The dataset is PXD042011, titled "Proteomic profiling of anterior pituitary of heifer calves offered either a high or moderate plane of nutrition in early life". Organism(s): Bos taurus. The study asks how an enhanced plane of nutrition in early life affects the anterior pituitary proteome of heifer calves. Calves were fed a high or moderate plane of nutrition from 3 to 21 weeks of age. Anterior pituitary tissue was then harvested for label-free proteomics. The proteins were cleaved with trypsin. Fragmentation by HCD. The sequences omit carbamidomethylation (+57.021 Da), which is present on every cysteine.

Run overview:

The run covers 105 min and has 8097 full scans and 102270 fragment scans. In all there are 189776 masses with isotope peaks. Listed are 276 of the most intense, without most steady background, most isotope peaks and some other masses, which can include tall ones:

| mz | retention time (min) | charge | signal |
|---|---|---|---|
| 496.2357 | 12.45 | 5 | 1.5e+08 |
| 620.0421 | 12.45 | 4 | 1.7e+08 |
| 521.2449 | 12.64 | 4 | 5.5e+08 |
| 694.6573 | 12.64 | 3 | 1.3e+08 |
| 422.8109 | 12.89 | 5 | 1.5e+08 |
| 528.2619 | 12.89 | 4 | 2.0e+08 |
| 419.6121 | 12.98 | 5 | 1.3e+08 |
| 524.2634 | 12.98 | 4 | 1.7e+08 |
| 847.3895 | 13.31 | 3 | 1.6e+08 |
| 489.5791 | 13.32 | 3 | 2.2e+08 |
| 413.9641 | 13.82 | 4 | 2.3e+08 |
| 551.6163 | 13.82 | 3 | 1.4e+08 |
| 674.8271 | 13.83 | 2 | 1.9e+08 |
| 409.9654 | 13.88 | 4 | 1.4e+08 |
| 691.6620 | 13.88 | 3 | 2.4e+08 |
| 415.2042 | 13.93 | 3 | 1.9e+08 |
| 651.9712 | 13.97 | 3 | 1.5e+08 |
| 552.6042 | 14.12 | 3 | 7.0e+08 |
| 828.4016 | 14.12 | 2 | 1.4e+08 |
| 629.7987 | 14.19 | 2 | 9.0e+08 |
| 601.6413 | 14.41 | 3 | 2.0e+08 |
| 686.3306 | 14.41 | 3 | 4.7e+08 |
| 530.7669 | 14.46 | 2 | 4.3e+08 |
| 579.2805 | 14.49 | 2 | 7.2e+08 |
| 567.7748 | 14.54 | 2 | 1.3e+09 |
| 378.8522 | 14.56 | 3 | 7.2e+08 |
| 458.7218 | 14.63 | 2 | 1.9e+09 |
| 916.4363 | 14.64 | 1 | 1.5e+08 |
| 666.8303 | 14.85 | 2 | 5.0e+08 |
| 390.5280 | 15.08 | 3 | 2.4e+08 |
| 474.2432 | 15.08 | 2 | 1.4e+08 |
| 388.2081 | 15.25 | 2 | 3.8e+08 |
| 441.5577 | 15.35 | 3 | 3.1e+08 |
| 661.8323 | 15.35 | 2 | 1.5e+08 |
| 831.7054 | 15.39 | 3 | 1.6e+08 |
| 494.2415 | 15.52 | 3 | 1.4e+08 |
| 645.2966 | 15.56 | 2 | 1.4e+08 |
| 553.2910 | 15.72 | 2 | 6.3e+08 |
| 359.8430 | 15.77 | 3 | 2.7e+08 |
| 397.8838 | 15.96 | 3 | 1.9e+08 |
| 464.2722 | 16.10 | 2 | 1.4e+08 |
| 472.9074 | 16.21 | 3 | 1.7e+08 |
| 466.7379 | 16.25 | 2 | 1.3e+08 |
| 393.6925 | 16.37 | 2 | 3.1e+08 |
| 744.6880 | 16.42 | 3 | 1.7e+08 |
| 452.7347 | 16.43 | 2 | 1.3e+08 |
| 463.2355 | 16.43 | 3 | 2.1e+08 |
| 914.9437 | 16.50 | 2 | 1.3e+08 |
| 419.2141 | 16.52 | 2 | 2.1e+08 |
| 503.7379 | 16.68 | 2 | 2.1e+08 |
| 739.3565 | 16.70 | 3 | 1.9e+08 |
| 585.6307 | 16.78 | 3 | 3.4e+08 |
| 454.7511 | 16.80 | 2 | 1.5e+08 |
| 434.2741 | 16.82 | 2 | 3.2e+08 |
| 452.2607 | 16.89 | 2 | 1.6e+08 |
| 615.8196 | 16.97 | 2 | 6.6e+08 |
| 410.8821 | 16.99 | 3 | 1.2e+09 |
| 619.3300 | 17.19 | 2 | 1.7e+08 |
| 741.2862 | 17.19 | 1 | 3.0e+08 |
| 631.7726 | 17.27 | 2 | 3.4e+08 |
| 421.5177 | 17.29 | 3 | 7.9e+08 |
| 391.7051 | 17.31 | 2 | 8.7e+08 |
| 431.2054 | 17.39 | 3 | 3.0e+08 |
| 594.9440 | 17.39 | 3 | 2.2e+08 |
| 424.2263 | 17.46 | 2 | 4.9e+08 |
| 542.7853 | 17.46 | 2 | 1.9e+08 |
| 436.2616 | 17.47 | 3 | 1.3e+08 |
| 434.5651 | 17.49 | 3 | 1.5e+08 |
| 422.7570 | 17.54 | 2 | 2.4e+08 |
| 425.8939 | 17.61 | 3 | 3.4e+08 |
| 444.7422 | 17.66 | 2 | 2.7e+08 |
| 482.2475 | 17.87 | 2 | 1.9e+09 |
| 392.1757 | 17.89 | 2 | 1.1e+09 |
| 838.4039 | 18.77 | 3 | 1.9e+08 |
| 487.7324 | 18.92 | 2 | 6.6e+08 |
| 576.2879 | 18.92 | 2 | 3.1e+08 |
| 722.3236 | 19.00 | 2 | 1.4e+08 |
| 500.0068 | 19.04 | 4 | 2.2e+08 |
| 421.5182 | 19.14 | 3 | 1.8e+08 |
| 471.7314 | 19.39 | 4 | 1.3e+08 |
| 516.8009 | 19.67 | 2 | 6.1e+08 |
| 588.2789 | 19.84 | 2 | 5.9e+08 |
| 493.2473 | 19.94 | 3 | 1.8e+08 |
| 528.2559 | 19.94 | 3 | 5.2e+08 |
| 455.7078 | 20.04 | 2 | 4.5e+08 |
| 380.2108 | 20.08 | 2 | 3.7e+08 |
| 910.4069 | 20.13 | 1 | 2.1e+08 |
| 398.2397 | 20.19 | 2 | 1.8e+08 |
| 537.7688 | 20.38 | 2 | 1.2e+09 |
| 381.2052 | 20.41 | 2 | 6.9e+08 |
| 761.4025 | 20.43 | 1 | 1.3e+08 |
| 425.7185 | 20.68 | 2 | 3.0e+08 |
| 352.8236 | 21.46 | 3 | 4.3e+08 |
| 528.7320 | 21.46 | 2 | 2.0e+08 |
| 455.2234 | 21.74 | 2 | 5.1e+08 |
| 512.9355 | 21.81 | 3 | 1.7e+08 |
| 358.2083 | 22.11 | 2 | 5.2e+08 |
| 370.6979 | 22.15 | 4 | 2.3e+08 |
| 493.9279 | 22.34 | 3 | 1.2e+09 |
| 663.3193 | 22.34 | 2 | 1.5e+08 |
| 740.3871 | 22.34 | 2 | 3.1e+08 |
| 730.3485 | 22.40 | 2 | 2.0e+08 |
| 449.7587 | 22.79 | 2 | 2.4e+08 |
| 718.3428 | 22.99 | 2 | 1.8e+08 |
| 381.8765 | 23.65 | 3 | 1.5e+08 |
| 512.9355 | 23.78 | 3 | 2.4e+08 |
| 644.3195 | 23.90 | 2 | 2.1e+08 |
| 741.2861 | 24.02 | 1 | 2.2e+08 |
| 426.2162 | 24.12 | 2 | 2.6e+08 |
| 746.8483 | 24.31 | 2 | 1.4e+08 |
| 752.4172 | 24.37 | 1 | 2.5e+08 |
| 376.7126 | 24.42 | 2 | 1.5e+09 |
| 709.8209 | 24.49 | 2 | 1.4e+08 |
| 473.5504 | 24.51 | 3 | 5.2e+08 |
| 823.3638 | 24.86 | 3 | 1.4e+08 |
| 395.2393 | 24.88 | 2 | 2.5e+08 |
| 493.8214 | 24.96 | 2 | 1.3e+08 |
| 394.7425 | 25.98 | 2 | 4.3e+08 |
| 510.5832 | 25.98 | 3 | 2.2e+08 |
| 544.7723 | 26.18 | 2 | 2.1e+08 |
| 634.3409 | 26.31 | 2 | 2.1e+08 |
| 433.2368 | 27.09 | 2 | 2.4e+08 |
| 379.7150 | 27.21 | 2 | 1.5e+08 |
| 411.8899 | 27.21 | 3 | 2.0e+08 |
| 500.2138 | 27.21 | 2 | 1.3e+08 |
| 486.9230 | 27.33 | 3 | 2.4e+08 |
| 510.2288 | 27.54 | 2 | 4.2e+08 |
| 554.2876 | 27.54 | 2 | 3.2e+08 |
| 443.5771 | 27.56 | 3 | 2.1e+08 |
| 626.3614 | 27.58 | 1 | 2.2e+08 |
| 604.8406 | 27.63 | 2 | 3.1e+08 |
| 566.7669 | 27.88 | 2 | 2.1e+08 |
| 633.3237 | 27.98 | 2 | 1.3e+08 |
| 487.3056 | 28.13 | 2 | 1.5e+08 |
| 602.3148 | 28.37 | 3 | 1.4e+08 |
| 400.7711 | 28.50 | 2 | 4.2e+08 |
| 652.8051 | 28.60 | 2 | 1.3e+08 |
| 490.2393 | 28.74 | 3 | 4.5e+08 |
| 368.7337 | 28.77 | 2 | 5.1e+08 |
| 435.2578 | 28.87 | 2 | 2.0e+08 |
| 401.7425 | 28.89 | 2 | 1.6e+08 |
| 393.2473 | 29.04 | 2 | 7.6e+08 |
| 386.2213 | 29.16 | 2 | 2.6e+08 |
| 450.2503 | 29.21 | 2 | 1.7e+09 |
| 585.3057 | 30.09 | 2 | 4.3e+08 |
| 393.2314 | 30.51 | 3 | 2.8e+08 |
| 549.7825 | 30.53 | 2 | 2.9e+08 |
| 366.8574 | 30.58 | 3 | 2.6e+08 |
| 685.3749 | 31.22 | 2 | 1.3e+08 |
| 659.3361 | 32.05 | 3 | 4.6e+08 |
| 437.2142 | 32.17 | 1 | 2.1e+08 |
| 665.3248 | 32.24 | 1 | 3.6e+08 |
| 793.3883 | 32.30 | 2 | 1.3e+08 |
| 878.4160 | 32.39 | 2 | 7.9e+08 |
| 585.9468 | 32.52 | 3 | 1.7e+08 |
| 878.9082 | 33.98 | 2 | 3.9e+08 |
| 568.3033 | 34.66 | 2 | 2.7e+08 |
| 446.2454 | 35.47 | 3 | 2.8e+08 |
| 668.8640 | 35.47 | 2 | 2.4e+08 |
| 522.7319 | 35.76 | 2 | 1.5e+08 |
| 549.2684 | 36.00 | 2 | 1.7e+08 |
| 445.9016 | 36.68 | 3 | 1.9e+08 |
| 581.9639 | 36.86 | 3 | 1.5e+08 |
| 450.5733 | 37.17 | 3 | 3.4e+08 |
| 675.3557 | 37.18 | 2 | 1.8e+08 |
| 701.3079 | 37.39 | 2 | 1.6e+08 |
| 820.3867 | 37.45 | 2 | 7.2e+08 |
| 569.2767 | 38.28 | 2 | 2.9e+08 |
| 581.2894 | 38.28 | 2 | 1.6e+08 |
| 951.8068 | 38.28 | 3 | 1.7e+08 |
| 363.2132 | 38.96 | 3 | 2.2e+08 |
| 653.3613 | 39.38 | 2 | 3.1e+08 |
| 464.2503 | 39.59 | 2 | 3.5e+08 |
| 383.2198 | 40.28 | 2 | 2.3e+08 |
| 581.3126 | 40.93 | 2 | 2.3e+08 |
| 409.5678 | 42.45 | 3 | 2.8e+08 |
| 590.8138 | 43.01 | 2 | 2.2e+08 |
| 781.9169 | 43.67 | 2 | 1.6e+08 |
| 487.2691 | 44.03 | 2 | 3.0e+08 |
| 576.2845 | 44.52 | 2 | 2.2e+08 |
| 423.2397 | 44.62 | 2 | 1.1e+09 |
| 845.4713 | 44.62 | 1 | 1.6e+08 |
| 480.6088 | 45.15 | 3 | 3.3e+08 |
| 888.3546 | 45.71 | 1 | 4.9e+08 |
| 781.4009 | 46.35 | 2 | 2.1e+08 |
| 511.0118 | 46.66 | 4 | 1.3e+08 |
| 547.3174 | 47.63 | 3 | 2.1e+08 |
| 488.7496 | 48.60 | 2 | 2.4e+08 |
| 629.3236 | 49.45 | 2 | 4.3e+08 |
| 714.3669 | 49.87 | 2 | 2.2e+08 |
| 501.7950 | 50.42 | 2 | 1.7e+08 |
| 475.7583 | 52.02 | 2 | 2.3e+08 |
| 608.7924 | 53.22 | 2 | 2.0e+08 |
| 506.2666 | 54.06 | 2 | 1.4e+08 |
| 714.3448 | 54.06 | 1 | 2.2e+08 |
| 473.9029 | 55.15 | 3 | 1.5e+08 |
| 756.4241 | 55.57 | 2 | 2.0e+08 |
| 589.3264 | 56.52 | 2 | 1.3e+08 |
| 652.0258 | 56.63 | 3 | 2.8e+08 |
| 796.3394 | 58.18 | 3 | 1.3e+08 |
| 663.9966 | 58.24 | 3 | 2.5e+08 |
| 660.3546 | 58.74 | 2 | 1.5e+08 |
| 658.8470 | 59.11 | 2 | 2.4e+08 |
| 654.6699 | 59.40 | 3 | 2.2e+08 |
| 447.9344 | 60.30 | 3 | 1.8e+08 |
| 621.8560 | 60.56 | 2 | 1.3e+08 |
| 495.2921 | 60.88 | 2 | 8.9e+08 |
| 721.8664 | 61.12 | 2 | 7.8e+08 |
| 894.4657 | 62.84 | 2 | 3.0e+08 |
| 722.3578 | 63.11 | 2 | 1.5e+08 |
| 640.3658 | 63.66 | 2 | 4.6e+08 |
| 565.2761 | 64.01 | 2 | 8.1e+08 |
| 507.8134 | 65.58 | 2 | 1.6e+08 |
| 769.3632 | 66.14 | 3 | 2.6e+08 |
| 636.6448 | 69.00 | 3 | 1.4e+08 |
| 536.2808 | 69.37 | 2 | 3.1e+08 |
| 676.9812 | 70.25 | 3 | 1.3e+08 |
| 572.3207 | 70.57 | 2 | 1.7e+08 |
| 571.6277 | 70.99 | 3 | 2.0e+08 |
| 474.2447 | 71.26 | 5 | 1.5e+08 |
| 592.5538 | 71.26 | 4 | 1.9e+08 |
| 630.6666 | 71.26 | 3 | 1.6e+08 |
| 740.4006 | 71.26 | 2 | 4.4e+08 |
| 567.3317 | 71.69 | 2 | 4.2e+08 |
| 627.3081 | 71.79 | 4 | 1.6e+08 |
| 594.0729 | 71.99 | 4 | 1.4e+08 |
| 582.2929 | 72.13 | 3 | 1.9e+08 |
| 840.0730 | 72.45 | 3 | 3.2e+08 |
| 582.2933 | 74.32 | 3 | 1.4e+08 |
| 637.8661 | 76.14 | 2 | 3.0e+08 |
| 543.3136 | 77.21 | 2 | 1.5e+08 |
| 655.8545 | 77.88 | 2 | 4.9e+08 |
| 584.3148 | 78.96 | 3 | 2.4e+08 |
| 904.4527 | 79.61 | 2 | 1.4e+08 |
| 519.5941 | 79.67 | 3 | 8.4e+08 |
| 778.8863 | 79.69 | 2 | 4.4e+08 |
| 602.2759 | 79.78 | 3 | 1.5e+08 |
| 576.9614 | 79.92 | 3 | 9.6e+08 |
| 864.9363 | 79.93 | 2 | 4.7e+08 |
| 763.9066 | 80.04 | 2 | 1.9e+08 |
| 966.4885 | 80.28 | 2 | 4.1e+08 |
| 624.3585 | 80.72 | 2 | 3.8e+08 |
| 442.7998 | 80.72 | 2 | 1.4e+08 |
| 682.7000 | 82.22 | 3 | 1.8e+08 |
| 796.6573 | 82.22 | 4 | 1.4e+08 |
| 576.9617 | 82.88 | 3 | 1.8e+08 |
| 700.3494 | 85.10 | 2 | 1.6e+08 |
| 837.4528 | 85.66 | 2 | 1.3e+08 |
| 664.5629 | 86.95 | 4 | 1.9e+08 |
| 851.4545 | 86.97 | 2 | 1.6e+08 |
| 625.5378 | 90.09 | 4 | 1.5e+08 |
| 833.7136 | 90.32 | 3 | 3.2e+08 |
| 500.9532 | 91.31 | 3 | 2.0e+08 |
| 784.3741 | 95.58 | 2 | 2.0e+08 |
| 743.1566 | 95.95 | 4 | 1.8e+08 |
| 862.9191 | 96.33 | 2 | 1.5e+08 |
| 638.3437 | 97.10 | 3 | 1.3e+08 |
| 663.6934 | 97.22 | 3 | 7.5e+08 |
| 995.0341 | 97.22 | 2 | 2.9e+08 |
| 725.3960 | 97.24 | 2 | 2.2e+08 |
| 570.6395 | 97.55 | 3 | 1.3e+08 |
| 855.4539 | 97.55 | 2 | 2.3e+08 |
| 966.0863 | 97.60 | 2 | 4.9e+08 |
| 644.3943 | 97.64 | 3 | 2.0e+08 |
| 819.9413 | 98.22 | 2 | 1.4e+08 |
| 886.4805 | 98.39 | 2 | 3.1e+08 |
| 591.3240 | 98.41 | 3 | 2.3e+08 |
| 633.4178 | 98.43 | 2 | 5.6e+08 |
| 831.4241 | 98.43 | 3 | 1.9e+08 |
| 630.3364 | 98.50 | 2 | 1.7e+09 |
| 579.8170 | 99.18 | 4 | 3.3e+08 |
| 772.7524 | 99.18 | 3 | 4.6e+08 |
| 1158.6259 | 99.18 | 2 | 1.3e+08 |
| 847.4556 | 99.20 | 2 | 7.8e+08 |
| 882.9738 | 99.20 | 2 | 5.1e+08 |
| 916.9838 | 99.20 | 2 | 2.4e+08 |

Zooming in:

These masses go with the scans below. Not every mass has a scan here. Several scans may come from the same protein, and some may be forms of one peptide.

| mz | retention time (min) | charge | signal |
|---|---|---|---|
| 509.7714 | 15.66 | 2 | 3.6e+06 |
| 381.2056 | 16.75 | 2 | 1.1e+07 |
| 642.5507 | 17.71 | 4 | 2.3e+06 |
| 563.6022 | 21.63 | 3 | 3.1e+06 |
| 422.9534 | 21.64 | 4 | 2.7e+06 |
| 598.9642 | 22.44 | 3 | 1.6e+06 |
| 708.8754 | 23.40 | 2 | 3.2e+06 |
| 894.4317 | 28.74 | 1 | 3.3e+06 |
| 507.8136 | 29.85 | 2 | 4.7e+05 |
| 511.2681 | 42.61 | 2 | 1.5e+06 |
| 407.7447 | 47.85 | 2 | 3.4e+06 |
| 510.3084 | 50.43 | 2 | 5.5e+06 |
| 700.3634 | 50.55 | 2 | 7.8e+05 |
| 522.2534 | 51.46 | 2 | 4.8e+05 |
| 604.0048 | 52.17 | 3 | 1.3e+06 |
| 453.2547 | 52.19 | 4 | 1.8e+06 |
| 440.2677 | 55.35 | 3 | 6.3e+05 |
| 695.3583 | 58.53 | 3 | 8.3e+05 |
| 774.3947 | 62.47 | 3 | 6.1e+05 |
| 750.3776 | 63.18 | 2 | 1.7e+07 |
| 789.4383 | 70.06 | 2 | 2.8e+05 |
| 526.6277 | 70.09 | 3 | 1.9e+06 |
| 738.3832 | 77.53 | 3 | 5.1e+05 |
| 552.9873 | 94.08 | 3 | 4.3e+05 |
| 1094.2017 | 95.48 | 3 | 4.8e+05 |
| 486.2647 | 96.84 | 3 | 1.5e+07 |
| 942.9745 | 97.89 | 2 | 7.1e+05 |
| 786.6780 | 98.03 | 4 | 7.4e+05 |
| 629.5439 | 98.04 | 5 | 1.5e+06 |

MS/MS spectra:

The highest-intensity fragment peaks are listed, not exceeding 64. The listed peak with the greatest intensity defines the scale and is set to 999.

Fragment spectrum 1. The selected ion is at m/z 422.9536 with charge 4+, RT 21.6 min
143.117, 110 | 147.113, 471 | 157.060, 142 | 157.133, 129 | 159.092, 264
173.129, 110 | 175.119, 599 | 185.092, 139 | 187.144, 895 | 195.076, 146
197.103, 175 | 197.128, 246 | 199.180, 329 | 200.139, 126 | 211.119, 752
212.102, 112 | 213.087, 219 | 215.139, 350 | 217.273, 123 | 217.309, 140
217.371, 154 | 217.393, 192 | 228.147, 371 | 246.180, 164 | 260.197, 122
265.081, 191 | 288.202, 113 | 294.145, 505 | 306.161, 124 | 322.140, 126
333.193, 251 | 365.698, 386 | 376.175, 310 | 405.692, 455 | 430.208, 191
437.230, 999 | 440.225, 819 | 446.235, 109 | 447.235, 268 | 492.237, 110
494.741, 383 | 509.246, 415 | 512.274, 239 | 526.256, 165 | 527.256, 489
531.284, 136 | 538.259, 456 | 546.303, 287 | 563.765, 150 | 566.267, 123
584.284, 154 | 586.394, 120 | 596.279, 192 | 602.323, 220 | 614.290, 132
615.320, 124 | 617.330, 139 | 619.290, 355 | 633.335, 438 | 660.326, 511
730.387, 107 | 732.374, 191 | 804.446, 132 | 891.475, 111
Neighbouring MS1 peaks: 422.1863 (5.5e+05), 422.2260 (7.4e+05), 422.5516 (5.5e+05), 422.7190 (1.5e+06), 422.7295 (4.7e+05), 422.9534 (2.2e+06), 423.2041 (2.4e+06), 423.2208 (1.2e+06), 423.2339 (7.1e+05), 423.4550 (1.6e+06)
Peptide: ARPDSSSDGRPAWMR
Certainty: high, 99%
From: Cytoplasmic dynein 1 heavy chain 1 (DYNC1H1, E1BDX8)
Fragment assignments: imm(W) 159.092 | y1 175.119 | internal PD-CO 185.092 | b2-NH3 211.119 | b4-NH3²⁺ 212.102 | internal PD 213.087 | b2 228.147 | y2 306.161 | b11³⁺ 376.175 | y7²⁺ 437.230 | b4 440.225 | y3 492.237 | y8²⁺ 494.741 | b5-H2O 509.246 | b5 527.256 | y9²⁺ 538.259 | b11²⁺ 563.765 | b6-H2O 596.279 | b6 614.290 | y5 660.326

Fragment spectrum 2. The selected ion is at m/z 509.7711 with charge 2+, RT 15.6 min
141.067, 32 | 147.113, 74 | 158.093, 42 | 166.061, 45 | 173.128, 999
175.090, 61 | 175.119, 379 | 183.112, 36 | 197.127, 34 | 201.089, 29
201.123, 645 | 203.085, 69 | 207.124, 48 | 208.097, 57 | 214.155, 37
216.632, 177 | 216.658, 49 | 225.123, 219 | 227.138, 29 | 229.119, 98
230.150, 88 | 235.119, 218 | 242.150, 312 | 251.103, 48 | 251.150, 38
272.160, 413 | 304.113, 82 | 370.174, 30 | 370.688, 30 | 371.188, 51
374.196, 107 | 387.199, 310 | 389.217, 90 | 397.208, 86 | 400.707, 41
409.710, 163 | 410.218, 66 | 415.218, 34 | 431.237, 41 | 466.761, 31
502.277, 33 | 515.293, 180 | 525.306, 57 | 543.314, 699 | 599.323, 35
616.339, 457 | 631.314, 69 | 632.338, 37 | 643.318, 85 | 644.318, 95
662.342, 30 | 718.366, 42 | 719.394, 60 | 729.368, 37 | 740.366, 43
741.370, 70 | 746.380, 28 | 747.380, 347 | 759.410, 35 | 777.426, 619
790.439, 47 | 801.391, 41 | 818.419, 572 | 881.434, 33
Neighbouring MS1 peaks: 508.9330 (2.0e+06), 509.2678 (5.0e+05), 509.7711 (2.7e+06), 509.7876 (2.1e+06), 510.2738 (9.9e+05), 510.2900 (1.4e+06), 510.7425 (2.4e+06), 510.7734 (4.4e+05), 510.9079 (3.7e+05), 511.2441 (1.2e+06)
Peptide: SLAMTKPDR
Certainty: high, 99%
From: Cytoplasmic dynein 1 heavy chain 1 (DYNC1H1, E1BDX8)
Fragment assignments: y1-NH3 158.093 | a2 173.128 | internal AM-CO 175.090 | y1 175.119 | b2-H2O 183.112 | b2 201.123 | internal AM 203.085 | internal TK 230.150 | b3 272.160 | y3-NH3 370.174 | y6²⁺ 374.196 | y3 387.199 | y7-H2O²⁺ 400.707 | y7²⁺ 409.710 | y4 515.293 | y5 616.339 | b6 632.338 | y6-H2O 729.368 | y6 747.380 | y7-NH3 801.391 | y7 818.419

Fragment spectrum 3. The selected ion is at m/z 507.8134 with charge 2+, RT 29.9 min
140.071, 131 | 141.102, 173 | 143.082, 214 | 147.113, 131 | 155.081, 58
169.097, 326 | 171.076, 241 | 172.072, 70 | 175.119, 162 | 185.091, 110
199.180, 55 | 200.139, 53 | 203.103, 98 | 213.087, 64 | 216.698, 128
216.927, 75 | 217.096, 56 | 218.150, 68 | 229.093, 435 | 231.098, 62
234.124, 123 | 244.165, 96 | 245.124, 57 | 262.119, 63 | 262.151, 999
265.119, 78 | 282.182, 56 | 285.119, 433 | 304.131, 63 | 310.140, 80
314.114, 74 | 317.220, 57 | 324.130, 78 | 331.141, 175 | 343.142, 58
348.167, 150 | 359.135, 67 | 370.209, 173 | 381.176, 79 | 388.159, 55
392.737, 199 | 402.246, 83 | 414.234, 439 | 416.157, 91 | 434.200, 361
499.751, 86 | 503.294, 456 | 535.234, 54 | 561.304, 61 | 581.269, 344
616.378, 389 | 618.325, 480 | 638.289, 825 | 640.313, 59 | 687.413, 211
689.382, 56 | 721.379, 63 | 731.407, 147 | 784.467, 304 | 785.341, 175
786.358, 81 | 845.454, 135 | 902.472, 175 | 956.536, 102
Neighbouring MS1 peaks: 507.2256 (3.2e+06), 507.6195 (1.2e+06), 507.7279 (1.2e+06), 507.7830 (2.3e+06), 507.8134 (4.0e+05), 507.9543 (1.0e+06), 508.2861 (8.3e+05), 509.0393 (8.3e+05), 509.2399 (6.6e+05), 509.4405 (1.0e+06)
Peptide: not identified

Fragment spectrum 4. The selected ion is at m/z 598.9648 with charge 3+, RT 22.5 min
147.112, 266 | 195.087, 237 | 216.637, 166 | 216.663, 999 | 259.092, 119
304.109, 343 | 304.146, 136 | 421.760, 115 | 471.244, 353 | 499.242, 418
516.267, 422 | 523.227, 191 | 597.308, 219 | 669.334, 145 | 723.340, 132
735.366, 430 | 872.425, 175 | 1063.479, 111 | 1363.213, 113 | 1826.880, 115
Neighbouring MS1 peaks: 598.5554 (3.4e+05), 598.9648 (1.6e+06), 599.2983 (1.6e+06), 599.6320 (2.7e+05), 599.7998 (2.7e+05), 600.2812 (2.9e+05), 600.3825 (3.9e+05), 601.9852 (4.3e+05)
Peptide: HGAGAEISTVHPEQYAK
Certainty: fairly high, 90%
From: Phosphatidylinositol 5-phosphate 4-kinase type-2 gamma (PIP4K2C, Q0P5F7)
Fragment assignments: y1 147.112 | b2 195.087 | b6 523.227 | b8 723.340 | y6 735.366 | y7 872.425

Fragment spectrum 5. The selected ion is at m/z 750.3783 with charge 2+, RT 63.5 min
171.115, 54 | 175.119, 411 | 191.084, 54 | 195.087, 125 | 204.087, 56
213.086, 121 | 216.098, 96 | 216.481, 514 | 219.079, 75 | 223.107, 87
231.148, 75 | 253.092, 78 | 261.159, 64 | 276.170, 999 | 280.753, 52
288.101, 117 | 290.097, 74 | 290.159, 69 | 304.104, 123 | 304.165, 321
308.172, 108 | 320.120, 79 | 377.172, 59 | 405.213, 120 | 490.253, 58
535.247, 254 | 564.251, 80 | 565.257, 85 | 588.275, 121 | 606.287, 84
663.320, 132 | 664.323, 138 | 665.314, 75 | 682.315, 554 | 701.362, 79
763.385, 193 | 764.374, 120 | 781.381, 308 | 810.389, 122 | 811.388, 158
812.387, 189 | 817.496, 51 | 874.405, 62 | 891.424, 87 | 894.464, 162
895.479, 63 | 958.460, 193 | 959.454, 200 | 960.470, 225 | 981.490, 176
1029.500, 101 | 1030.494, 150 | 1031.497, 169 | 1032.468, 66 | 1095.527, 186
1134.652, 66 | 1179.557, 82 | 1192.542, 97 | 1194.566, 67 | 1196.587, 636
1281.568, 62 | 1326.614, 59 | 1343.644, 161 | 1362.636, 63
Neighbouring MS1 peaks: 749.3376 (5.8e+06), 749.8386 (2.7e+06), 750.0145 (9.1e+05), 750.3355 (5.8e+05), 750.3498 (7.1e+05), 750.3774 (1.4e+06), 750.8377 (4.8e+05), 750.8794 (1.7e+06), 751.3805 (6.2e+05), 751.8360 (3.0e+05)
Peptide: no confident match

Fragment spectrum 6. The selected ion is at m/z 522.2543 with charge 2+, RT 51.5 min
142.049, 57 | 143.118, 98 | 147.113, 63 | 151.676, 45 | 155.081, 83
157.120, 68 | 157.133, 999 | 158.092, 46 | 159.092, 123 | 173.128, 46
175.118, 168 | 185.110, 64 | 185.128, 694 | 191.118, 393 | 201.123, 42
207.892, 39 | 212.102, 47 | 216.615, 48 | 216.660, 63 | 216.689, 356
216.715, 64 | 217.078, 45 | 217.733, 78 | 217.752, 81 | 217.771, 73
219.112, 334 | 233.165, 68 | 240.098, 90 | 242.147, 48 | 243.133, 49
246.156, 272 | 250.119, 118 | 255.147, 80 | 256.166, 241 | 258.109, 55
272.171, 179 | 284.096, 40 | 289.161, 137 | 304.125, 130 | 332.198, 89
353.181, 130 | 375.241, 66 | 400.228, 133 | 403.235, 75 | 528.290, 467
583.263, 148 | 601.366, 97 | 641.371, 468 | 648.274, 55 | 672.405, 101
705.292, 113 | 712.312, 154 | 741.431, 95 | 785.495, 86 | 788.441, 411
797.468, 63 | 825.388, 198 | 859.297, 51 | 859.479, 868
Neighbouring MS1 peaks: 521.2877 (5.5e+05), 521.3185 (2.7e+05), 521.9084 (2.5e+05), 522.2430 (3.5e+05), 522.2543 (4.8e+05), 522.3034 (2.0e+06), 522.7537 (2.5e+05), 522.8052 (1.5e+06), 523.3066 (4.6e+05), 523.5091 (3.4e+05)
Peptide: FALEMYNR
Certainty: high, 98%
From: Cathepsin F (CTSF, Q0VCU3)
Fragment assignments: y1-NH3 158.092 | y1 175.118 | a2 191.118 | b2 219.112 | y2 289.161 | b3 332.198 | y4 583.263 | y5 712.312 | y6 825.388
Probable second peptide in the scan: AIAFLQQPR (2+), giving b2 185.128 | b3 256.166 | y2 272.171 | y3 400.228 | b4 403.235 | y4 528.290 | y5 641.371 | y6 788.441 | y7 859.479

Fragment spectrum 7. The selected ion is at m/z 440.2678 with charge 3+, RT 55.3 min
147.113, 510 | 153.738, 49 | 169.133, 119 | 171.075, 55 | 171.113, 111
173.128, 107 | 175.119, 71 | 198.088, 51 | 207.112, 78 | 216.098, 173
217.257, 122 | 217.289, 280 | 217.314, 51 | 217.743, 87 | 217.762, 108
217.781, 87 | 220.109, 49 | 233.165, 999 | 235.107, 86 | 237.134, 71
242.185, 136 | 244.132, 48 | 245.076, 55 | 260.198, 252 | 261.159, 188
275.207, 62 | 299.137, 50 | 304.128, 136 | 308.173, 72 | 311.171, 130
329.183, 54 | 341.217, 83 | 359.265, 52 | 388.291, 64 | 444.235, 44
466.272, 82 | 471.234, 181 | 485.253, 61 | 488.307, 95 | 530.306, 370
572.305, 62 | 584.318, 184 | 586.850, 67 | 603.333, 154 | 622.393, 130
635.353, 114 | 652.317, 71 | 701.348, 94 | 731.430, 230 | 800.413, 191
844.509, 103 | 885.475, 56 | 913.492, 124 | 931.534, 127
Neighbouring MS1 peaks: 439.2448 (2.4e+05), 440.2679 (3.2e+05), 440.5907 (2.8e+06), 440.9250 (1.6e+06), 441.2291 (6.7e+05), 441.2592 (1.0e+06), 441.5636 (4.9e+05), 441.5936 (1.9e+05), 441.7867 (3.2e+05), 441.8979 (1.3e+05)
Peptide: VHAYIISFLKK
Certainty: high, 99%
From: EH domain containing 4 (EHD4, E1BJV0)
Fragment assignments: y1 147.113 | b2 237.134 | y2 275.207 | b3 308.173 | y3 388.291 | b4 471.234 | internal HAYI 485.253 | b5 584.318 | b10²⁺ 586.850 | y5 622.393 | b8-H2O 913.492

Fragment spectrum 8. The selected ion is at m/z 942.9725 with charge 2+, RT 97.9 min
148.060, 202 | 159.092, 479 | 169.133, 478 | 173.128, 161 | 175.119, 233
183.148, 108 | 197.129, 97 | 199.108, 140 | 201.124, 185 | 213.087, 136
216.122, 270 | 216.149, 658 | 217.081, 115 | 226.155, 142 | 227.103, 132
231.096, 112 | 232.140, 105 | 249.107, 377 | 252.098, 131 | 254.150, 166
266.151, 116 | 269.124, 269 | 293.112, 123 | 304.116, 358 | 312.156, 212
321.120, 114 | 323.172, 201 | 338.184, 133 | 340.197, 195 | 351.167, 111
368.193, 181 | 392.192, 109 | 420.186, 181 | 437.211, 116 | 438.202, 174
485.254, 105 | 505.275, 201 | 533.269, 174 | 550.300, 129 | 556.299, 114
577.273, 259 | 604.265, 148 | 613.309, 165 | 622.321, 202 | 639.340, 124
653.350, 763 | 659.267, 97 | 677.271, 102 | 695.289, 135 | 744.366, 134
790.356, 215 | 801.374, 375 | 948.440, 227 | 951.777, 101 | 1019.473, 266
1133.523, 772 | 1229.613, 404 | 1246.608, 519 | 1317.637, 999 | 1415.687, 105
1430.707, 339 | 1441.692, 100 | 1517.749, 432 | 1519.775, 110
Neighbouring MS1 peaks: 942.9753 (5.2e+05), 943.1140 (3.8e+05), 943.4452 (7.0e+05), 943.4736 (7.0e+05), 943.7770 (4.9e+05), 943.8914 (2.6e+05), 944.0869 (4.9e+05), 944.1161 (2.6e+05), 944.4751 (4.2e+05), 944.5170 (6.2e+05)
Peptide: NGPVSIAINAFGMQFYR
Certainty: high, 99%
From: Cathepsin F (CTSF, Q0VCU3)
Fragment assignments: internal PV-CO 169.133 | internal SI-CO 173.128 | y1 175.119 | internal PV 197.129 | internal SI 201.124 | b3-NH3 252.098 | internal GPV 254.150 | b3 269.124 | y2 338.184 | a4 340.197 | b4-NH3 351.167 | b4 368.193 | b5-H2O 437.211 | b5-NH3 438.202 | y3 485.254 | b6-H2O 550.300 | y4 613.309 | b7-NH3 622.321 | b7 639.340 | y6 801.374 | y7 948.440 | y8 1019.473 | y9 1133.523 | y10 1246.608 | y11 1317.637 | y12 1430.707 | y13 1517.749

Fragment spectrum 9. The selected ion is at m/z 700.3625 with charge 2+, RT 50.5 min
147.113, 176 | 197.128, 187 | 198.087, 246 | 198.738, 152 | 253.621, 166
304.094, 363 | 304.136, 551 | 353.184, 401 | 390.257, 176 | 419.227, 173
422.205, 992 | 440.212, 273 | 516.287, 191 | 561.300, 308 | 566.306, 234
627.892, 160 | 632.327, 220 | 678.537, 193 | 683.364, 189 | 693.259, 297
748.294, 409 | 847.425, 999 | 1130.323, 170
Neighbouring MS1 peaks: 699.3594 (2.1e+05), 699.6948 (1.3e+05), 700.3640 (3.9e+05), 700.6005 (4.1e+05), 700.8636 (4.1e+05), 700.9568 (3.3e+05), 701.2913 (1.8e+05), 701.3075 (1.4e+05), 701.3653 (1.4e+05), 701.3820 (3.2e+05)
Peptide: (-17.03)-QLQSISQAAASGGAK
Certainty: high, 99%
From: Cytoplasmic dynein 1 heavy chain 1 (DYNC1H1, E1BDX8)
Fragment assignments: y1 147.113 | a2 197.128 | b3 353.184 | y5 419.227 | b4-H2O 422.205 | b4 440.212 | y7 561.300 | y8 632.327 | y10 847.425

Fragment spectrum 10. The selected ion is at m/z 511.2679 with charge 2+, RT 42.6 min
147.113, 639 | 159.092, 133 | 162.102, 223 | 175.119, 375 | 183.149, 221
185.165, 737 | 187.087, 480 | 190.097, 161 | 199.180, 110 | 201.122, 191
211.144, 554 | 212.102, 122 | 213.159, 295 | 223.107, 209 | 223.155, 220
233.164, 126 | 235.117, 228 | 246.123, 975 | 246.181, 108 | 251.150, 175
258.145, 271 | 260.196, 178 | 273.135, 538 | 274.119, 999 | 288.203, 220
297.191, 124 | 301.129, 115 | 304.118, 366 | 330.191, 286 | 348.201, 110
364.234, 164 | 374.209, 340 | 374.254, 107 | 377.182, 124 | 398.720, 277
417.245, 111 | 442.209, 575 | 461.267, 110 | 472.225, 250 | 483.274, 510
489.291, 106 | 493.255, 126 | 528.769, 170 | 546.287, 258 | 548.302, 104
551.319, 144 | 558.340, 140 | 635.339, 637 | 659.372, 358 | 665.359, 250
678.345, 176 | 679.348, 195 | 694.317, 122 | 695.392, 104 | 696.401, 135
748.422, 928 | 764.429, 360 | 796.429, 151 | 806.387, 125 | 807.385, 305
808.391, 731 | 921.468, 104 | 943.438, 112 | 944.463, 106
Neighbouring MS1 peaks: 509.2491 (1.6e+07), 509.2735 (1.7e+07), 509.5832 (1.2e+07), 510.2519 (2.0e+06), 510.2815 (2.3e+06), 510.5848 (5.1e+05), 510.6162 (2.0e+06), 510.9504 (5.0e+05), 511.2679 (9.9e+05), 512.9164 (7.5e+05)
Peptide: SWLSSSNLK
Certainty: fairly high, 90%
From: Glycosyltransferase 8 domain-containing protein 1 (GLT8D1, Q5E9E7)
Fragment assignments: y1 147.113 | imm(W) 159.092 | a2 246.123 | y2 260.196 | b2 274.119 | y4 461.267 | y5 548.302 | y6 635.339 | y7 748.422

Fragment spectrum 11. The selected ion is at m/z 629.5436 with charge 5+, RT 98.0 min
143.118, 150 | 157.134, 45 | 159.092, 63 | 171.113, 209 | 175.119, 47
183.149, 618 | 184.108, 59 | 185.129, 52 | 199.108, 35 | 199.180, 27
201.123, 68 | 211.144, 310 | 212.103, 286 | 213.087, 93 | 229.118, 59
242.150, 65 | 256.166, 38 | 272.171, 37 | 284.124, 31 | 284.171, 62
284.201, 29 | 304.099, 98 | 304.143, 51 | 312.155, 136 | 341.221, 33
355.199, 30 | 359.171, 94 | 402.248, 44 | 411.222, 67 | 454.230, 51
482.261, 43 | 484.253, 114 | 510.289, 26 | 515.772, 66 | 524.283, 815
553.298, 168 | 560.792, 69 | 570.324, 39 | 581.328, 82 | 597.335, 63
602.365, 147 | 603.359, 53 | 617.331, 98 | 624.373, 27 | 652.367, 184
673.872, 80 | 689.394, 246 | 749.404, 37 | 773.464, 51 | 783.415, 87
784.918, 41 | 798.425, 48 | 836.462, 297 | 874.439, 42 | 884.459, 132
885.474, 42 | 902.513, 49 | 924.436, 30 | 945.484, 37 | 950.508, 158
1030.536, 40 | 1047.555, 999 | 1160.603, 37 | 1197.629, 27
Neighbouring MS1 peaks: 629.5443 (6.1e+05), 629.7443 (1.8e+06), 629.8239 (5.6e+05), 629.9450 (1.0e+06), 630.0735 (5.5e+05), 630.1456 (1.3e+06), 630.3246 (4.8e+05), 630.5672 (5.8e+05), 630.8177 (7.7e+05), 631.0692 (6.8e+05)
Peptide: VAAPDVVVPTLDTVRHEALLYTWLAEHK
Certainty: fairly high, 90%
From: Cytoplasmic dynein 1 heavy chain 1 (DYNC1H1, E1BDX8)
Fragment assignments: a2 143.118 | imm(W) 159.092 | b2 171.113 | b3 242.150 | y2 284.171 | b5 454.230 | y4 484.253 | b6 553.298 | y5 597.335 | a7 624.373 | b7 652.367 | y6 783.415 | y20³⁺ 798.425 | y7 884.459 | y9 1160.603

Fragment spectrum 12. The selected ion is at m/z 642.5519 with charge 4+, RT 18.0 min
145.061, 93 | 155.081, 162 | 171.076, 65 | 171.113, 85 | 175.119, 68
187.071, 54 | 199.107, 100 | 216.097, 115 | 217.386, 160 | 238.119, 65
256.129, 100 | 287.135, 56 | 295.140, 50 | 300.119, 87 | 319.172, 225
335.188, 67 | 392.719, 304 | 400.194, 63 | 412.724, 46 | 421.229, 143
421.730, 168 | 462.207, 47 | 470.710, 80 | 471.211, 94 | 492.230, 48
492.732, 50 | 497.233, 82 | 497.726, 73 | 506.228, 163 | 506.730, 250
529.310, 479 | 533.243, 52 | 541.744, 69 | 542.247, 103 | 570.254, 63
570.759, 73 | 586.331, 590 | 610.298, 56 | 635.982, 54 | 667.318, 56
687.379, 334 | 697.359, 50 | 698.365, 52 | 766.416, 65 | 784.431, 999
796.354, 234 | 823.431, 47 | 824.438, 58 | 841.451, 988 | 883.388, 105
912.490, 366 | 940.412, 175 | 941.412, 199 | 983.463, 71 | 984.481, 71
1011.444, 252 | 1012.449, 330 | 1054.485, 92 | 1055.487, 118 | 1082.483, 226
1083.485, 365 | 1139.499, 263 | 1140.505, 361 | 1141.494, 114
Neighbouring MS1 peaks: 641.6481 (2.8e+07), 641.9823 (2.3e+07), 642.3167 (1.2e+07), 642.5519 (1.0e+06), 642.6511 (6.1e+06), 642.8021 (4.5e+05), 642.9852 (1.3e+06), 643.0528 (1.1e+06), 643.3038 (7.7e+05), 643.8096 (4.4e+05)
Peptide: unknown

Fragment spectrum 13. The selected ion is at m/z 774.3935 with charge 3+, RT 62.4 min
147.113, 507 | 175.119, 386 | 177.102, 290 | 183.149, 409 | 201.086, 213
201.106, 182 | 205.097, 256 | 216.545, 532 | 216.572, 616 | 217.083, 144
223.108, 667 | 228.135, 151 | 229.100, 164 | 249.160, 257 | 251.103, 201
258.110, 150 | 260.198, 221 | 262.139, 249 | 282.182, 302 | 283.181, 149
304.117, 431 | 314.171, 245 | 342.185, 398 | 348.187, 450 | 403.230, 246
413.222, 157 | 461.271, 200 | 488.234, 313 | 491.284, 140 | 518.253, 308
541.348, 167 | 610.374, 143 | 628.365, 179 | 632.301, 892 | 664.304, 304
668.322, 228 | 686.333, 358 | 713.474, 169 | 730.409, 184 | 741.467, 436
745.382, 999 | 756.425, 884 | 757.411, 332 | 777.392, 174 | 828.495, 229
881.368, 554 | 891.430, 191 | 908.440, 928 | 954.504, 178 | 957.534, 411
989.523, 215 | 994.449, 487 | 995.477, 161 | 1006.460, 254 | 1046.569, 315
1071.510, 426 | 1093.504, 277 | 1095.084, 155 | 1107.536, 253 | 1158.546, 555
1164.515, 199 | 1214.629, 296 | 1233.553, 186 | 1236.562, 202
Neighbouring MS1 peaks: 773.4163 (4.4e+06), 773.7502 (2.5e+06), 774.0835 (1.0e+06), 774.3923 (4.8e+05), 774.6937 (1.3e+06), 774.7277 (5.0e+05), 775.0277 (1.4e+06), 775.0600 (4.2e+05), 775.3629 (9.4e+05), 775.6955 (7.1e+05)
Peptide: RGTLLSLSEQELLDCDKTDK
Certainty: high, 99%
From: Cathepsin F (CTSF, Q0VCU3)
Fragment assignments: y1 147.113 | y2 262.139 | y4 491.284 | b5 541.348 | b6-H2O 610.374 | b7 741.467 | b8 828.495 | y7 881.368 | b9 957.534 | y8 994.449 | y17-NH3²⁺ 995.477 | y9 1107.536 | b11 1214.629 | y10 1236.562

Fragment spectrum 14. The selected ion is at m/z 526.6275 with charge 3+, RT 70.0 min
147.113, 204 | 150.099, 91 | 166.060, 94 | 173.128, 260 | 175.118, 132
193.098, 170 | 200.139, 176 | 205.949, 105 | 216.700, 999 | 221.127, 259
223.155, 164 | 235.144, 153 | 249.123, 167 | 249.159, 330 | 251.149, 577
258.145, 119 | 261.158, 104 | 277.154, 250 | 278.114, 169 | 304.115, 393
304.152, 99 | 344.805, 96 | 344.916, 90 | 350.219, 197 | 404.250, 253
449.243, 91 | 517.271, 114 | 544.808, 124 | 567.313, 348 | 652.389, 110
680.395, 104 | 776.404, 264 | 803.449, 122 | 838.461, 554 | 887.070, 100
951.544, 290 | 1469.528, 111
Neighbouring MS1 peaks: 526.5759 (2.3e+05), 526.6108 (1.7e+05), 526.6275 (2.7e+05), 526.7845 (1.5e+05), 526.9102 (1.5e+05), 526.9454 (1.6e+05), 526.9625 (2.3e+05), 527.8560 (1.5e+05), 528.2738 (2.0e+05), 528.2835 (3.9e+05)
Peptide: GGYVLHIGTLYGSLK
Certainty: high, 99%
From: Alanine--tRNA ligase (AARS1, A0AAA9T5V4)
Fragment assignments: y1 147.113 | internal GSL 258.145 | b3 278.114 | internal VLH 350.219 | y4 404.250 | y10²⁺ 544.808 | y5 567.313 | y6 680.395 | y8 838.461 | y9 951.544

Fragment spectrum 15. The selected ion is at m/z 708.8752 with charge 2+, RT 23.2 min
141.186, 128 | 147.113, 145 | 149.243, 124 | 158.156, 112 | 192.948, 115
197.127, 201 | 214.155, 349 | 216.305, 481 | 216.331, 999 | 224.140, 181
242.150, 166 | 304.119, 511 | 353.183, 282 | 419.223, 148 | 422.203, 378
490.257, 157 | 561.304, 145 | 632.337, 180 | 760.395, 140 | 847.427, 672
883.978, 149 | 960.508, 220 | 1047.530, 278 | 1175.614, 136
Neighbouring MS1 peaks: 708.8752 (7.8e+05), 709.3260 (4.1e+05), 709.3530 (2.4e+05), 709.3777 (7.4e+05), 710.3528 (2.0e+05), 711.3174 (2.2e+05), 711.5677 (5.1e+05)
Compared with scan 9, the neutral mass is about 17.03 Da heavier. The peaks in common include that scan's y1, y5, y7, y8 and y10.
Peptide: QLQSISQAAASGGAK
Certainty: high, 99%
From: Cytoplasmic dynein 1 heavy chain 1 (DYNC1H1, E1BDX8)
Fragment assignments: y1 147.113 | a2 214.155 | b2-H2O 224.140 | b2 242.150 | b3-NH3 353.183 | y5 419.223 | y6 490.257 | y7 561.304 | y8 632.337 | y9 760.395 | y10 847.427 | y11 960.508 | y12 1047.530 | y13 1175.614

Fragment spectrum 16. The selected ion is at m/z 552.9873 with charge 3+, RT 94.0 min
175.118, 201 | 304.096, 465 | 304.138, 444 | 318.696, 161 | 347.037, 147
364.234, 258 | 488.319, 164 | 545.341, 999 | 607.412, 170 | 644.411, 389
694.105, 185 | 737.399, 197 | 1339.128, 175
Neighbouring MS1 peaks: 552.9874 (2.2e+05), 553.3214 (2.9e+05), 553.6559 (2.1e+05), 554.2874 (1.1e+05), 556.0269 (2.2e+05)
Peptide: ILHIPEFYVGSILR
Certainty: fairly high, 90%
From: Large ribosomal subunit protein bL19m (MRPL19, Q2HJI0)
Fragment assignments: y1 175.118 | b3 364.234 | y4 488.319 | y5 545.341 | y6 644.411

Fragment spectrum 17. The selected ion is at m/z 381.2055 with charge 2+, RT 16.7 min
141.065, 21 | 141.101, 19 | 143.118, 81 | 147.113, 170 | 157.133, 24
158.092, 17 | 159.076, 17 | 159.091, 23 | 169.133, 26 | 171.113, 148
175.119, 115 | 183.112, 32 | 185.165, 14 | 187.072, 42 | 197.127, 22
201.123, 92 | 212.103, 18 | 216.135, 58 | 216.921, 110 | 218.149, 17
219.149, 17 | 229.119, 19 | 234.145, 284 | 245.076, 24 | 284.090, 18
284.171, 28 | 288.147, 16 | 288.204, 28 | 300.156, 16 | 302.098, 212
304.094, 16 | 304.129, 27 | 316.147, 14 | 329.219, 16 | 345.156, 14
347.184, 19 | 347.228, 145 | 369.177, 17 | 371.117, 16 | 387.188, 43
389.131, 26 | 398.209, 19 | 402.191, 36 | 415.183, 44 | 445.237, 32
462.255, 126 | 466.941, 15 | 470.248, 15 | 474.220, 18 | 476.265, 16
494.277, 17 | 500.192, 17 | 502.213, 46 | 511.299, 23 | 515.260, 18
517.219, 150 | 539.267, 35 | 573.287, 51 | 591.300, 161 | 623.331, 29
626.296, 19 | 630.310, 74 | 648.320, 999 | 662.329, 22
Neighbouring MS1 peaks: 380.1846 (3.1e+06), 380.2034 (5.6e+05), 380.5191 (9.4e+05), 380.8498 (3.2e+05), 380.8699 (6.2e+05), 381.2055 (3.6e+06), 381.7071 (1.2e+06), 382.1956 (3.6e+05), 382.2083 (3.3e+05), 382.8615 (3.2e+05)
Peptide: LGEDLSK
Certainty: high, 99%
From: Cytoplasmic dynein 1 heavy chain 1 (DYNC1H1, E1BDX8)
Fragment assignments: a2 143.118 | y1 147.113 | internal GE-CO 159.076 | b2 171.113 | internal LS-H2O 183.112 | internal GE 187.072 | internal LS 201.123 | y2-H2O 216.135 | internal DL 229.119 | y2 234.145 | internal ED 245.076 | internal GED-H2O 284.090 | b3 300.156 | internal GED 302.098 | y6-NH3²⁺ 316.147 | y3-H2O 329.219 | y3 347.228 | a4 387.188 | b4 415.183 | y4 462.255 | y5-H2O 573.287 | y5 591.300 | y6-H2O 630.310 | y6 648.320

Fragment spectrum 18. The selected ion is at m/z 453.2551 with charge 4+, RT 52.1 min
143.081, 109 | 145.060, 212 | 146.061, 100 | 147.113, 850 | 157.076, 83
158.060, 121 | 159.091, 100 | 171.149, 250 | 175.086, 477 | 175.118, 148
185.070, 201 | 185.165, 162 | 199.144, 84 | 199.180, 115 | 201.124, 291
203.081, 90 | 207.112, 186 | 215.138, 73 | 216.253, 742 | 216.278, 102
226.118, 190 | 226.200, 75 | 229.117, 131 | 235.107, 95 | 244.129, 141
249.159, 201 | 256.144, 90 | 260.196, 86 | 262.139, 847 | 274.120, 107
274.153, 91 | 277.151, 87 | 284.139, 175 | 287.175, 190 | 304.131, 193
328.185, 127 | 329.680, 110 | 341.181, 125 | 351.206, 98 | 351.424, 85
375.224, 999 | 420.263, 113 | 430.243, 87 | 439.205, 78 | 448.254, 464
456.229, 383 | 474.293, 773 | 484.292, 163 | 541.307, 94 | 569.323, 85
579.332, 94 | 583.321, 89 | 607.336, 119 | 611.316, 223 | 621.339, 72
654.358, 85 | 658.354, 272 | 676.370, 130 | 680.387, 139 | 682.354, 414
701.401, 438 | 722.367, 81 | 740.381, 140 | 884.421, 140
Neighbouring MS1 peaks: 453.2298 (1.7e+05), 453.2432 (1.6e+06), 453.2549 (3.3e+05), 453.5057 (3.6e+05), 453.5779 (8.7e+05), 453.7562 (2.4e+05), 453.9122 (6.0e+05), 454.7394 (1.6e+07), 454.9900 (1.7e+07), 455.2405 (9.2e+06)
Peptide: GRQNISPDKIPWSALK
Certainty: fairly high, 90%
From: Cytoplasmic dynein 1 heavy chain 1 (DYNC1H1, E1BDX8)
Fragment assignments: y1 147.113 | imm(W) 159.091 | y4-NH3²⁺ 201.124 | y2 260.196 | y6²⁺ 351.206 | b4-NH3 439.205 | b4 456.229 | b5 569.323 | y11²⁺ 621.339 | y6 701.401 | b13²⁺ 740.381

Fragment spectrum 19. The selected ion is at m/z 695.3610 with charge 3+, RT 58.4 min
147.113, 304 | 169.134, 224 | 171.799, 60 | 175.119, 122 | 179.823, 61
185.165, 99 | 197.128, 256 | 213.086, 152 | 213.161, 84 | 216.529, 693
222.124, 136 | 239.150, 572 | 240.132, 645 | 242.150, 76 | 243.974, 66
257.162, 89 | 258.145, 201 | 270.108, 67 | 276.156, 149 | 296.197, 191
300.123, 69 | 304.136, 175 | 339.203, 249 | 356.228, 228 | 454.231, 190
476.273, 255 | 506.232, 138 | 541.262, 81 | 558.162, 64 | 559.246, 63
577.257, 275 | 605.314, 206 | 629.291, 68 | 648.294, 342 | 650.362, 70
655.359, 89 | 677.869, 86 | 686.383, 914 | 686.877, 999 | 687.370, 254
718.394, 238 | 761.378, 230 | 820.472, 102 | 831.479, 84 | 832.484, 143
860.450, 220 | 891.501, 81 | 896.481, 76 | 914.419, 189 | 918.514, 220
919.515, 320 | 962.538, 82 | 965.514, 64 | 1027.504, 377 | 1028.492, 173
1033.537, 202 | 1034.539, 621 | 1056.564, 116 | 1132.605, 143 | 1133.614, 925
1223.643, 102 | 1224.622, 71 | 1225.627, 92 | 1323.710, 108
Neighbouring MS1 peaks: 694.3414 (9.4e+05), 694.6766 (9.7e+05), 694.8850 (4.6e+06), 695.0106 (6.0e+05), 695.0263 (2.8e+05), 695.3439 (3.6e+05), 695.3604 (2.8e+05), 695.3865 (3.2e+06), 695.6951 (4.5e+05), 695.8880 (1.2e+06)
Peptide: VVDGREEEIPVVIAASEDR selected as M+1
Certainty: fairly high, 90%
From: Glycosyltransferase 8 domain-containing protein 1 (GLT8D1, Q5E9E7)
Fragment assignments: y1 175.119 | y5-H2O 559.246 | y5 577.257 | y6 648.294 | b13²⁺ 718.394 | y7 761.378 | y8 860.450 | b8 914.419 | b9 1027.504 | y10 1056.564

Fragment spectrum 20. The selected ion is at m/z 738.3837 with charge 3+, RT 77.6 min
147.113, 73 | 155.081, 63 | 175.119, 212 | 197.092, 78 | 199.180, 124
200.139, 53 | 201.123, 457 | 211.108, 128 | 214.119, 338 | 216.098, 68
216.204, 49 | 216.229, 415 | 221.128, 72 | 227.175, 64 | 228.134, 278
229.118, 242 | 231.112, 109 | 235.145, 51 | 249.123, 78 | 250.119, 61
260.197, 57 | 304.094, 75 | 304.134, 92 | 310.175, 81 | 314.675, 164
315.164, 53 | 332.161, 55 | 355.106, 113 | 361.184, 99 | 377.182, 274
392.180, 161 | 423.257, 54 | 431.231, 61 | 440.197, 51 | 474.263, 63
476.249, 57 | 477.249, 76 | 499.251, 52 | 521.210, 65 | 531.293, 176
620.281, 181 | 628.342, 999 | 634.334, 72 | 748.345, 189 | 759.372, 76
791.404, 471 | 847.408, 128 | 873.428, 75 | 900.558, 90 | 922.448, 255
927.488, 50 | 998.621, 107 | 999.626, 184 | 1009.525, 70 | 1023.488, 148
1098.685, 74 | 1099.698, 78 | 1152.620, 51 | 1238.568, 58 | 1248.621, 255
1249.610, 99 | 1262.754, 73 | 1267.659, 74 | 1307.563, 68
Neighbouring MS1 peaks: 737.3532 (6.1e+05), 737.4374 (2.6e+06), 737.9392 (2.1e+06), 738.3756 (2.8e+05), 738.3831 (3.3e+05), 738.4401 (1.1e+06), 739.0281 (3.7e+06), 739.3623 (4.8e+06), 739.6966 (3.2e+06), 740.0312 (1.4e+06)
Peptide: LLQDVRQDLADVVQVCEGR
Certainty: fairly high, 90%
From: Cytoplasmic dynein 1 heavy chain 1 (DYNC1H1, E1BDX8)
Fragment assignments: y1 175.119 | a2 199.180 | b2 227.175 | y3 361.184 | b8-NH3²⁺ 476.249 | y4 521.210 | y5 620.281 | b11²⁺ 634.334 | y6 748.345 | y7 847.408 | b10 1152.620 | b11 1267.659

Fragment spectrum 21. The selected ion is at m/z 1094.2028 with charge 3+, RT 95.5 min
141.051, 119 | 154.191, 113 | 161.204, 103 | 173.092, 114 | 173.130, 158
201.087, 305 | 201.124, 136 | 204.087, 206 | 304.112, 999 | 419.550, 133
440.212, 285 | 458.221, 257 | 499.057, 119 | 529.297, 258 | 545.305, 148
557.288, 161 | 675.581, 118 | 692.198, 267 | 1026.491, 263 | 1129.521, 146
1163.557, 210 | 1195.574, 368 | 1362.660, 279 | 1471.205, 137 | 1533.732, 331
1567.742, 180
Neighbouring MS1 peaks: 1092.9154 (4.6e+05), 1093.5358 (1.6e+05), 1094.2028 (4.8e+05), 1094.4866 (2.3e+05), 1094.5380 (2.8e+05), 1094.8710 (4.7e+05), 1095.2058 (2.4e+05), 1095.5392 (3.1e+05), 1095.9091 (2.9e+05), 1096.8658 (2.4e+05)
Peptide: AEVTGVGYNPFGEVIVDGDVVHGFYNPSVSR
Certainty: fairly high, 90%
From: Calcium-transporting ATPase type 2C member 1 (ATP2C1, P57709)
Fragment assignments: a2 173.092 | b2 201.087 | internal VT 201.124 | b5-H2O 440.212 | b5 458.221 | a6 529.297 | y5 545.305 | b6 557.288 | y9 1026.491 | y10 1163.557 | y22²⁺ 1195.574 | y25²⁺ 1362.660 | b15 1533.732

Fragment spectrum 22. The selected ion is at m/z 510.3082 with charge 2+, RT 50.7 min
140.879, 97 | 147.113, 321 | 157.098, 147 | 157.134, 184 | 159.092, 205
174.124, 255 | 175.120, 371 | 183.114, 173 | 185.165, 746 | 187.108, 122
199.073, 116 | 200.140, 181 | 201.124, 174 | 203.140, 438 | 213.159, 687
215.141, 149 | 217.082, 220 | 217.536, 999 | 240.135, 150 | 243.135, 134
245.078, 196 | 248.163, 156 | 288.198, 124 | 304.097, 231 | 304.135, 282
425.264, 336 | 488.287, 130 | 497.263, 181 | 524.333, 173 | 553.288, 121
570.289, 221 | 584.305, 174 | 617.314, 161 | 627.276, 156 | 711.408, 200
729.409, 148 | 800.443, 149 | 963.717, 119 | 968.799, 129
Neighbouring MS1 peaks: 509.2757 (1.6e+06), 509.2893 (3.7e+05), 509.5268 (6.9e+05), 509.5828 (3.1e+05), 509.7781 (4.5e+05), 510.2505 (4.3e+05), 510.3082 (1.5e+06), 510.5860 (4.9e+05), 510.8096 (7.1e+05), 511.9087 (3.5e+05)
Peptide: none found

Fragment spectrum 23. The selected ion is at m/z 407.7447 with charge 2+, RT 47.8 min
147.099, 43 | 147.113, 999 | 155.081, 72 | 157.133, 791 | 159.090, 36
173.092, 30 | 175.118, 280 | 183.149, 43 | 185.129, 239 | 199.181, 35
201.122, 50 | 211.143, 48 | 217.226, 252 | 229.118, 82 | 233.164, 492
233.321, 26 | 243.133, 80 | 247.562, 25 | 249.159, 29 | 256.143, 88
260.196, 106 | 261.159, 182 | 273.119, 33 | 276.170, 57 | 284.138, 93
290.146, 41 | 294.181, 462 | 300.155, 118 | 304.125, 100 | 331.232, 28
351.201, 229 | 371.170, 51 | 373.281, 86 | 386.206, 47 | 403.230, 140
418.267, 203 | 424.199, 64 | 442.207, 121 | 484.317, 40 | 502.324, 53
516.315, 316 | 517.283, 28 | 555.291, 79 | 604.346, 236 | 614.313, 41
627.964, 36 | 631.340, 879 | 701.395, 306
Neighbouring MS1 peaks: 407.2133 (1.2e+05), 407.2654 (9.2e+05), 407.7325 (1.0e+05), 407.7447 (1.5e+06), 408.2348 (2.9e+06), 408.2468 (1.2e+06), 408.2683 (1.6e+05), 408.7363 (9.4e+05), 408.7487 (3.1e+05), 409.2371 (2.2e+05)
Compared with scan 18, this peptide measures about 995.52 Da lighter. Recurring here: that scan's y1, y2, y6 and y6²⁺.
Peptide: IPWSALK
Certainty: high, 99%
From: Cytoplasmic dynein 1 heavy chain 1 (DYNC1H1, E1BDX8)
Fragment assignments: y1 147.113 | imm(W) 159.090 | a2 183.149 | y4-NH3²⁺ 201.122 | b2 211.143 | y2 260.196 | y3 331.232 | y6²⁺ 351.201 | internal PWS 371.170 | y4 418.267 | internal PWSA 442.207 | b5 555.291 | y5 604.346 | y6 701.395

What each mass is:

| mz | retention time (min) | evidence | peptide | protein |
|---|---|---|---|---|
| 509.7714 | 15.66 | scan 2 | SLAMTKPDR | DYNC1H1 |
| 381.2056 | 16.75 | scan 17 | LGEDLSK | DYNC1H1 |
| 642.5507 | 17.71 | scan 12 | unknown | - |
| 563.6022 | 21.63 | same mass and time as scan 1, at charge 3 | ARPDSSSDGRPAWMR | DYNC1H1 |
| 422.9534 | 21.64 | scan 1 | ARPDSSSDGRPAWMR | DYNC1H1 |
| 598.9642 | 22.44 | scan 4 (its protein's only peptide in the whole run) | HGAGAEISTVHPEQYAK | PIP4K2C (rests on one peptide) |
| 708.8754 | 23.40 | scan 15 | QLQSISQAAASGGAK | DYNC1H1 |
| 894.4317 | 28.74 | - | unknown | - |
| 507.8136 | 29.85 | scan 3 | unknown | - |
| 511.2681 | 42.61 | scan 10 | SWLSSSNLK | GLT8D1 |
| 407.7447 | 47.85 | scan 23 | IPWSALK | DYNC1H1 |
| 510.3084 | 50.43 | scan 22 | unknown | - |
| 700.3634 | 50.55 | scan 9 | (-17.03)-QLQSISQAAASGGAK | DYNC1H1 |
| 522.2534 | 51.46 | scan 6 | FALEMYNR | CTSF |
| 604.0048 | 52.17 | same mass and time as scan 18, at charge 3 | GRQNISPDKIPWSALK | DYNC1H1 |
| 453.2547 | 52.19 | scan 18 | GRQNISPDKIPWSALK | DYNC1H1 |
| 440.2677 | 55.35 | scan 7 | VHAYIISFLKK | EHD4 |
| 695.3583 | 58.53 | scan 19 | VVDGREEEIPVVIAASEDR selected as M+1 | GLT8D1 |
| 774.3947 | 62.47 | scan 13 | RGTLLSLSEQELLDCDKTDK | CTSF |
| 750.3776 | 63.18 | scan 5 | unknown | - |
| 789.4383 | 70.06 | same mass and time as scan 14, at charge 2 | GGYVLHIGTLYGSLK | AARS1 |
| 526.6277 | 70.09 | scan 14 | GGYVLHIGTLYGSLK | AARS1 |
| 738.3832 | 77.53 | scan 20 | LLQDVRQDLADVVQVCEGR | DYNC1H1 |
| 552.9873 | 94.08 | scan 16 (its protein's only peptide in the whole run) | ILHIPEFYVGSILR | MRPL19 (rests on one peptide) |
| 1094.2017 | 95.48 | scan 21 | AEVTGVGYNPFGEVIVDGDVVHGFYNPSVSR | ATP2C1 |
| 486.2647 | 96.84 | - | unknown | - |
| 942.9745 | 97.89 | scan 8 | NGPVSIAINAFGMQFYR | CTSF |
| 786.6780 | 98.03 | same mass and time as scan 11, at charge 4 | VAAPDVVVPTLDTVRHEALLYTWLAEHK | DYNC1H1 |
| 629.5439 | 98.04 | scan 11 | VAAPDVVVPTLDTVRHEALLYTWLAEHK | DYNC1H1 |

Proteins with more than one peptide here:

- Scans 1, 2, 9, 11, 15, 17, 18, 20 and 23: 8 peptides of Cytoplasmic dynein 1 heavy chain 1 (DYNC1H1, E1BDX8). These scans cover residues 1097-1103, 2063-2071, 2587-2614, 4254-4269, 4389-4403, 4448-4466 and 4513-4527 of its 4671 residues.
- Scans 6, 8 and 13: 3 peptides of Cathepsin F (CTSF, Q0VCU3). These scans cover residues 45-52, 288-307 and 373-389 of its 460 residues.
- Scans 10 and 19: 2 peptides of Glycosyltransferase 8 domain-containing protein 1 (GLT8D1, Q5E9E7). These scans cover residues 58-76 and 111-119 of its 371 residues.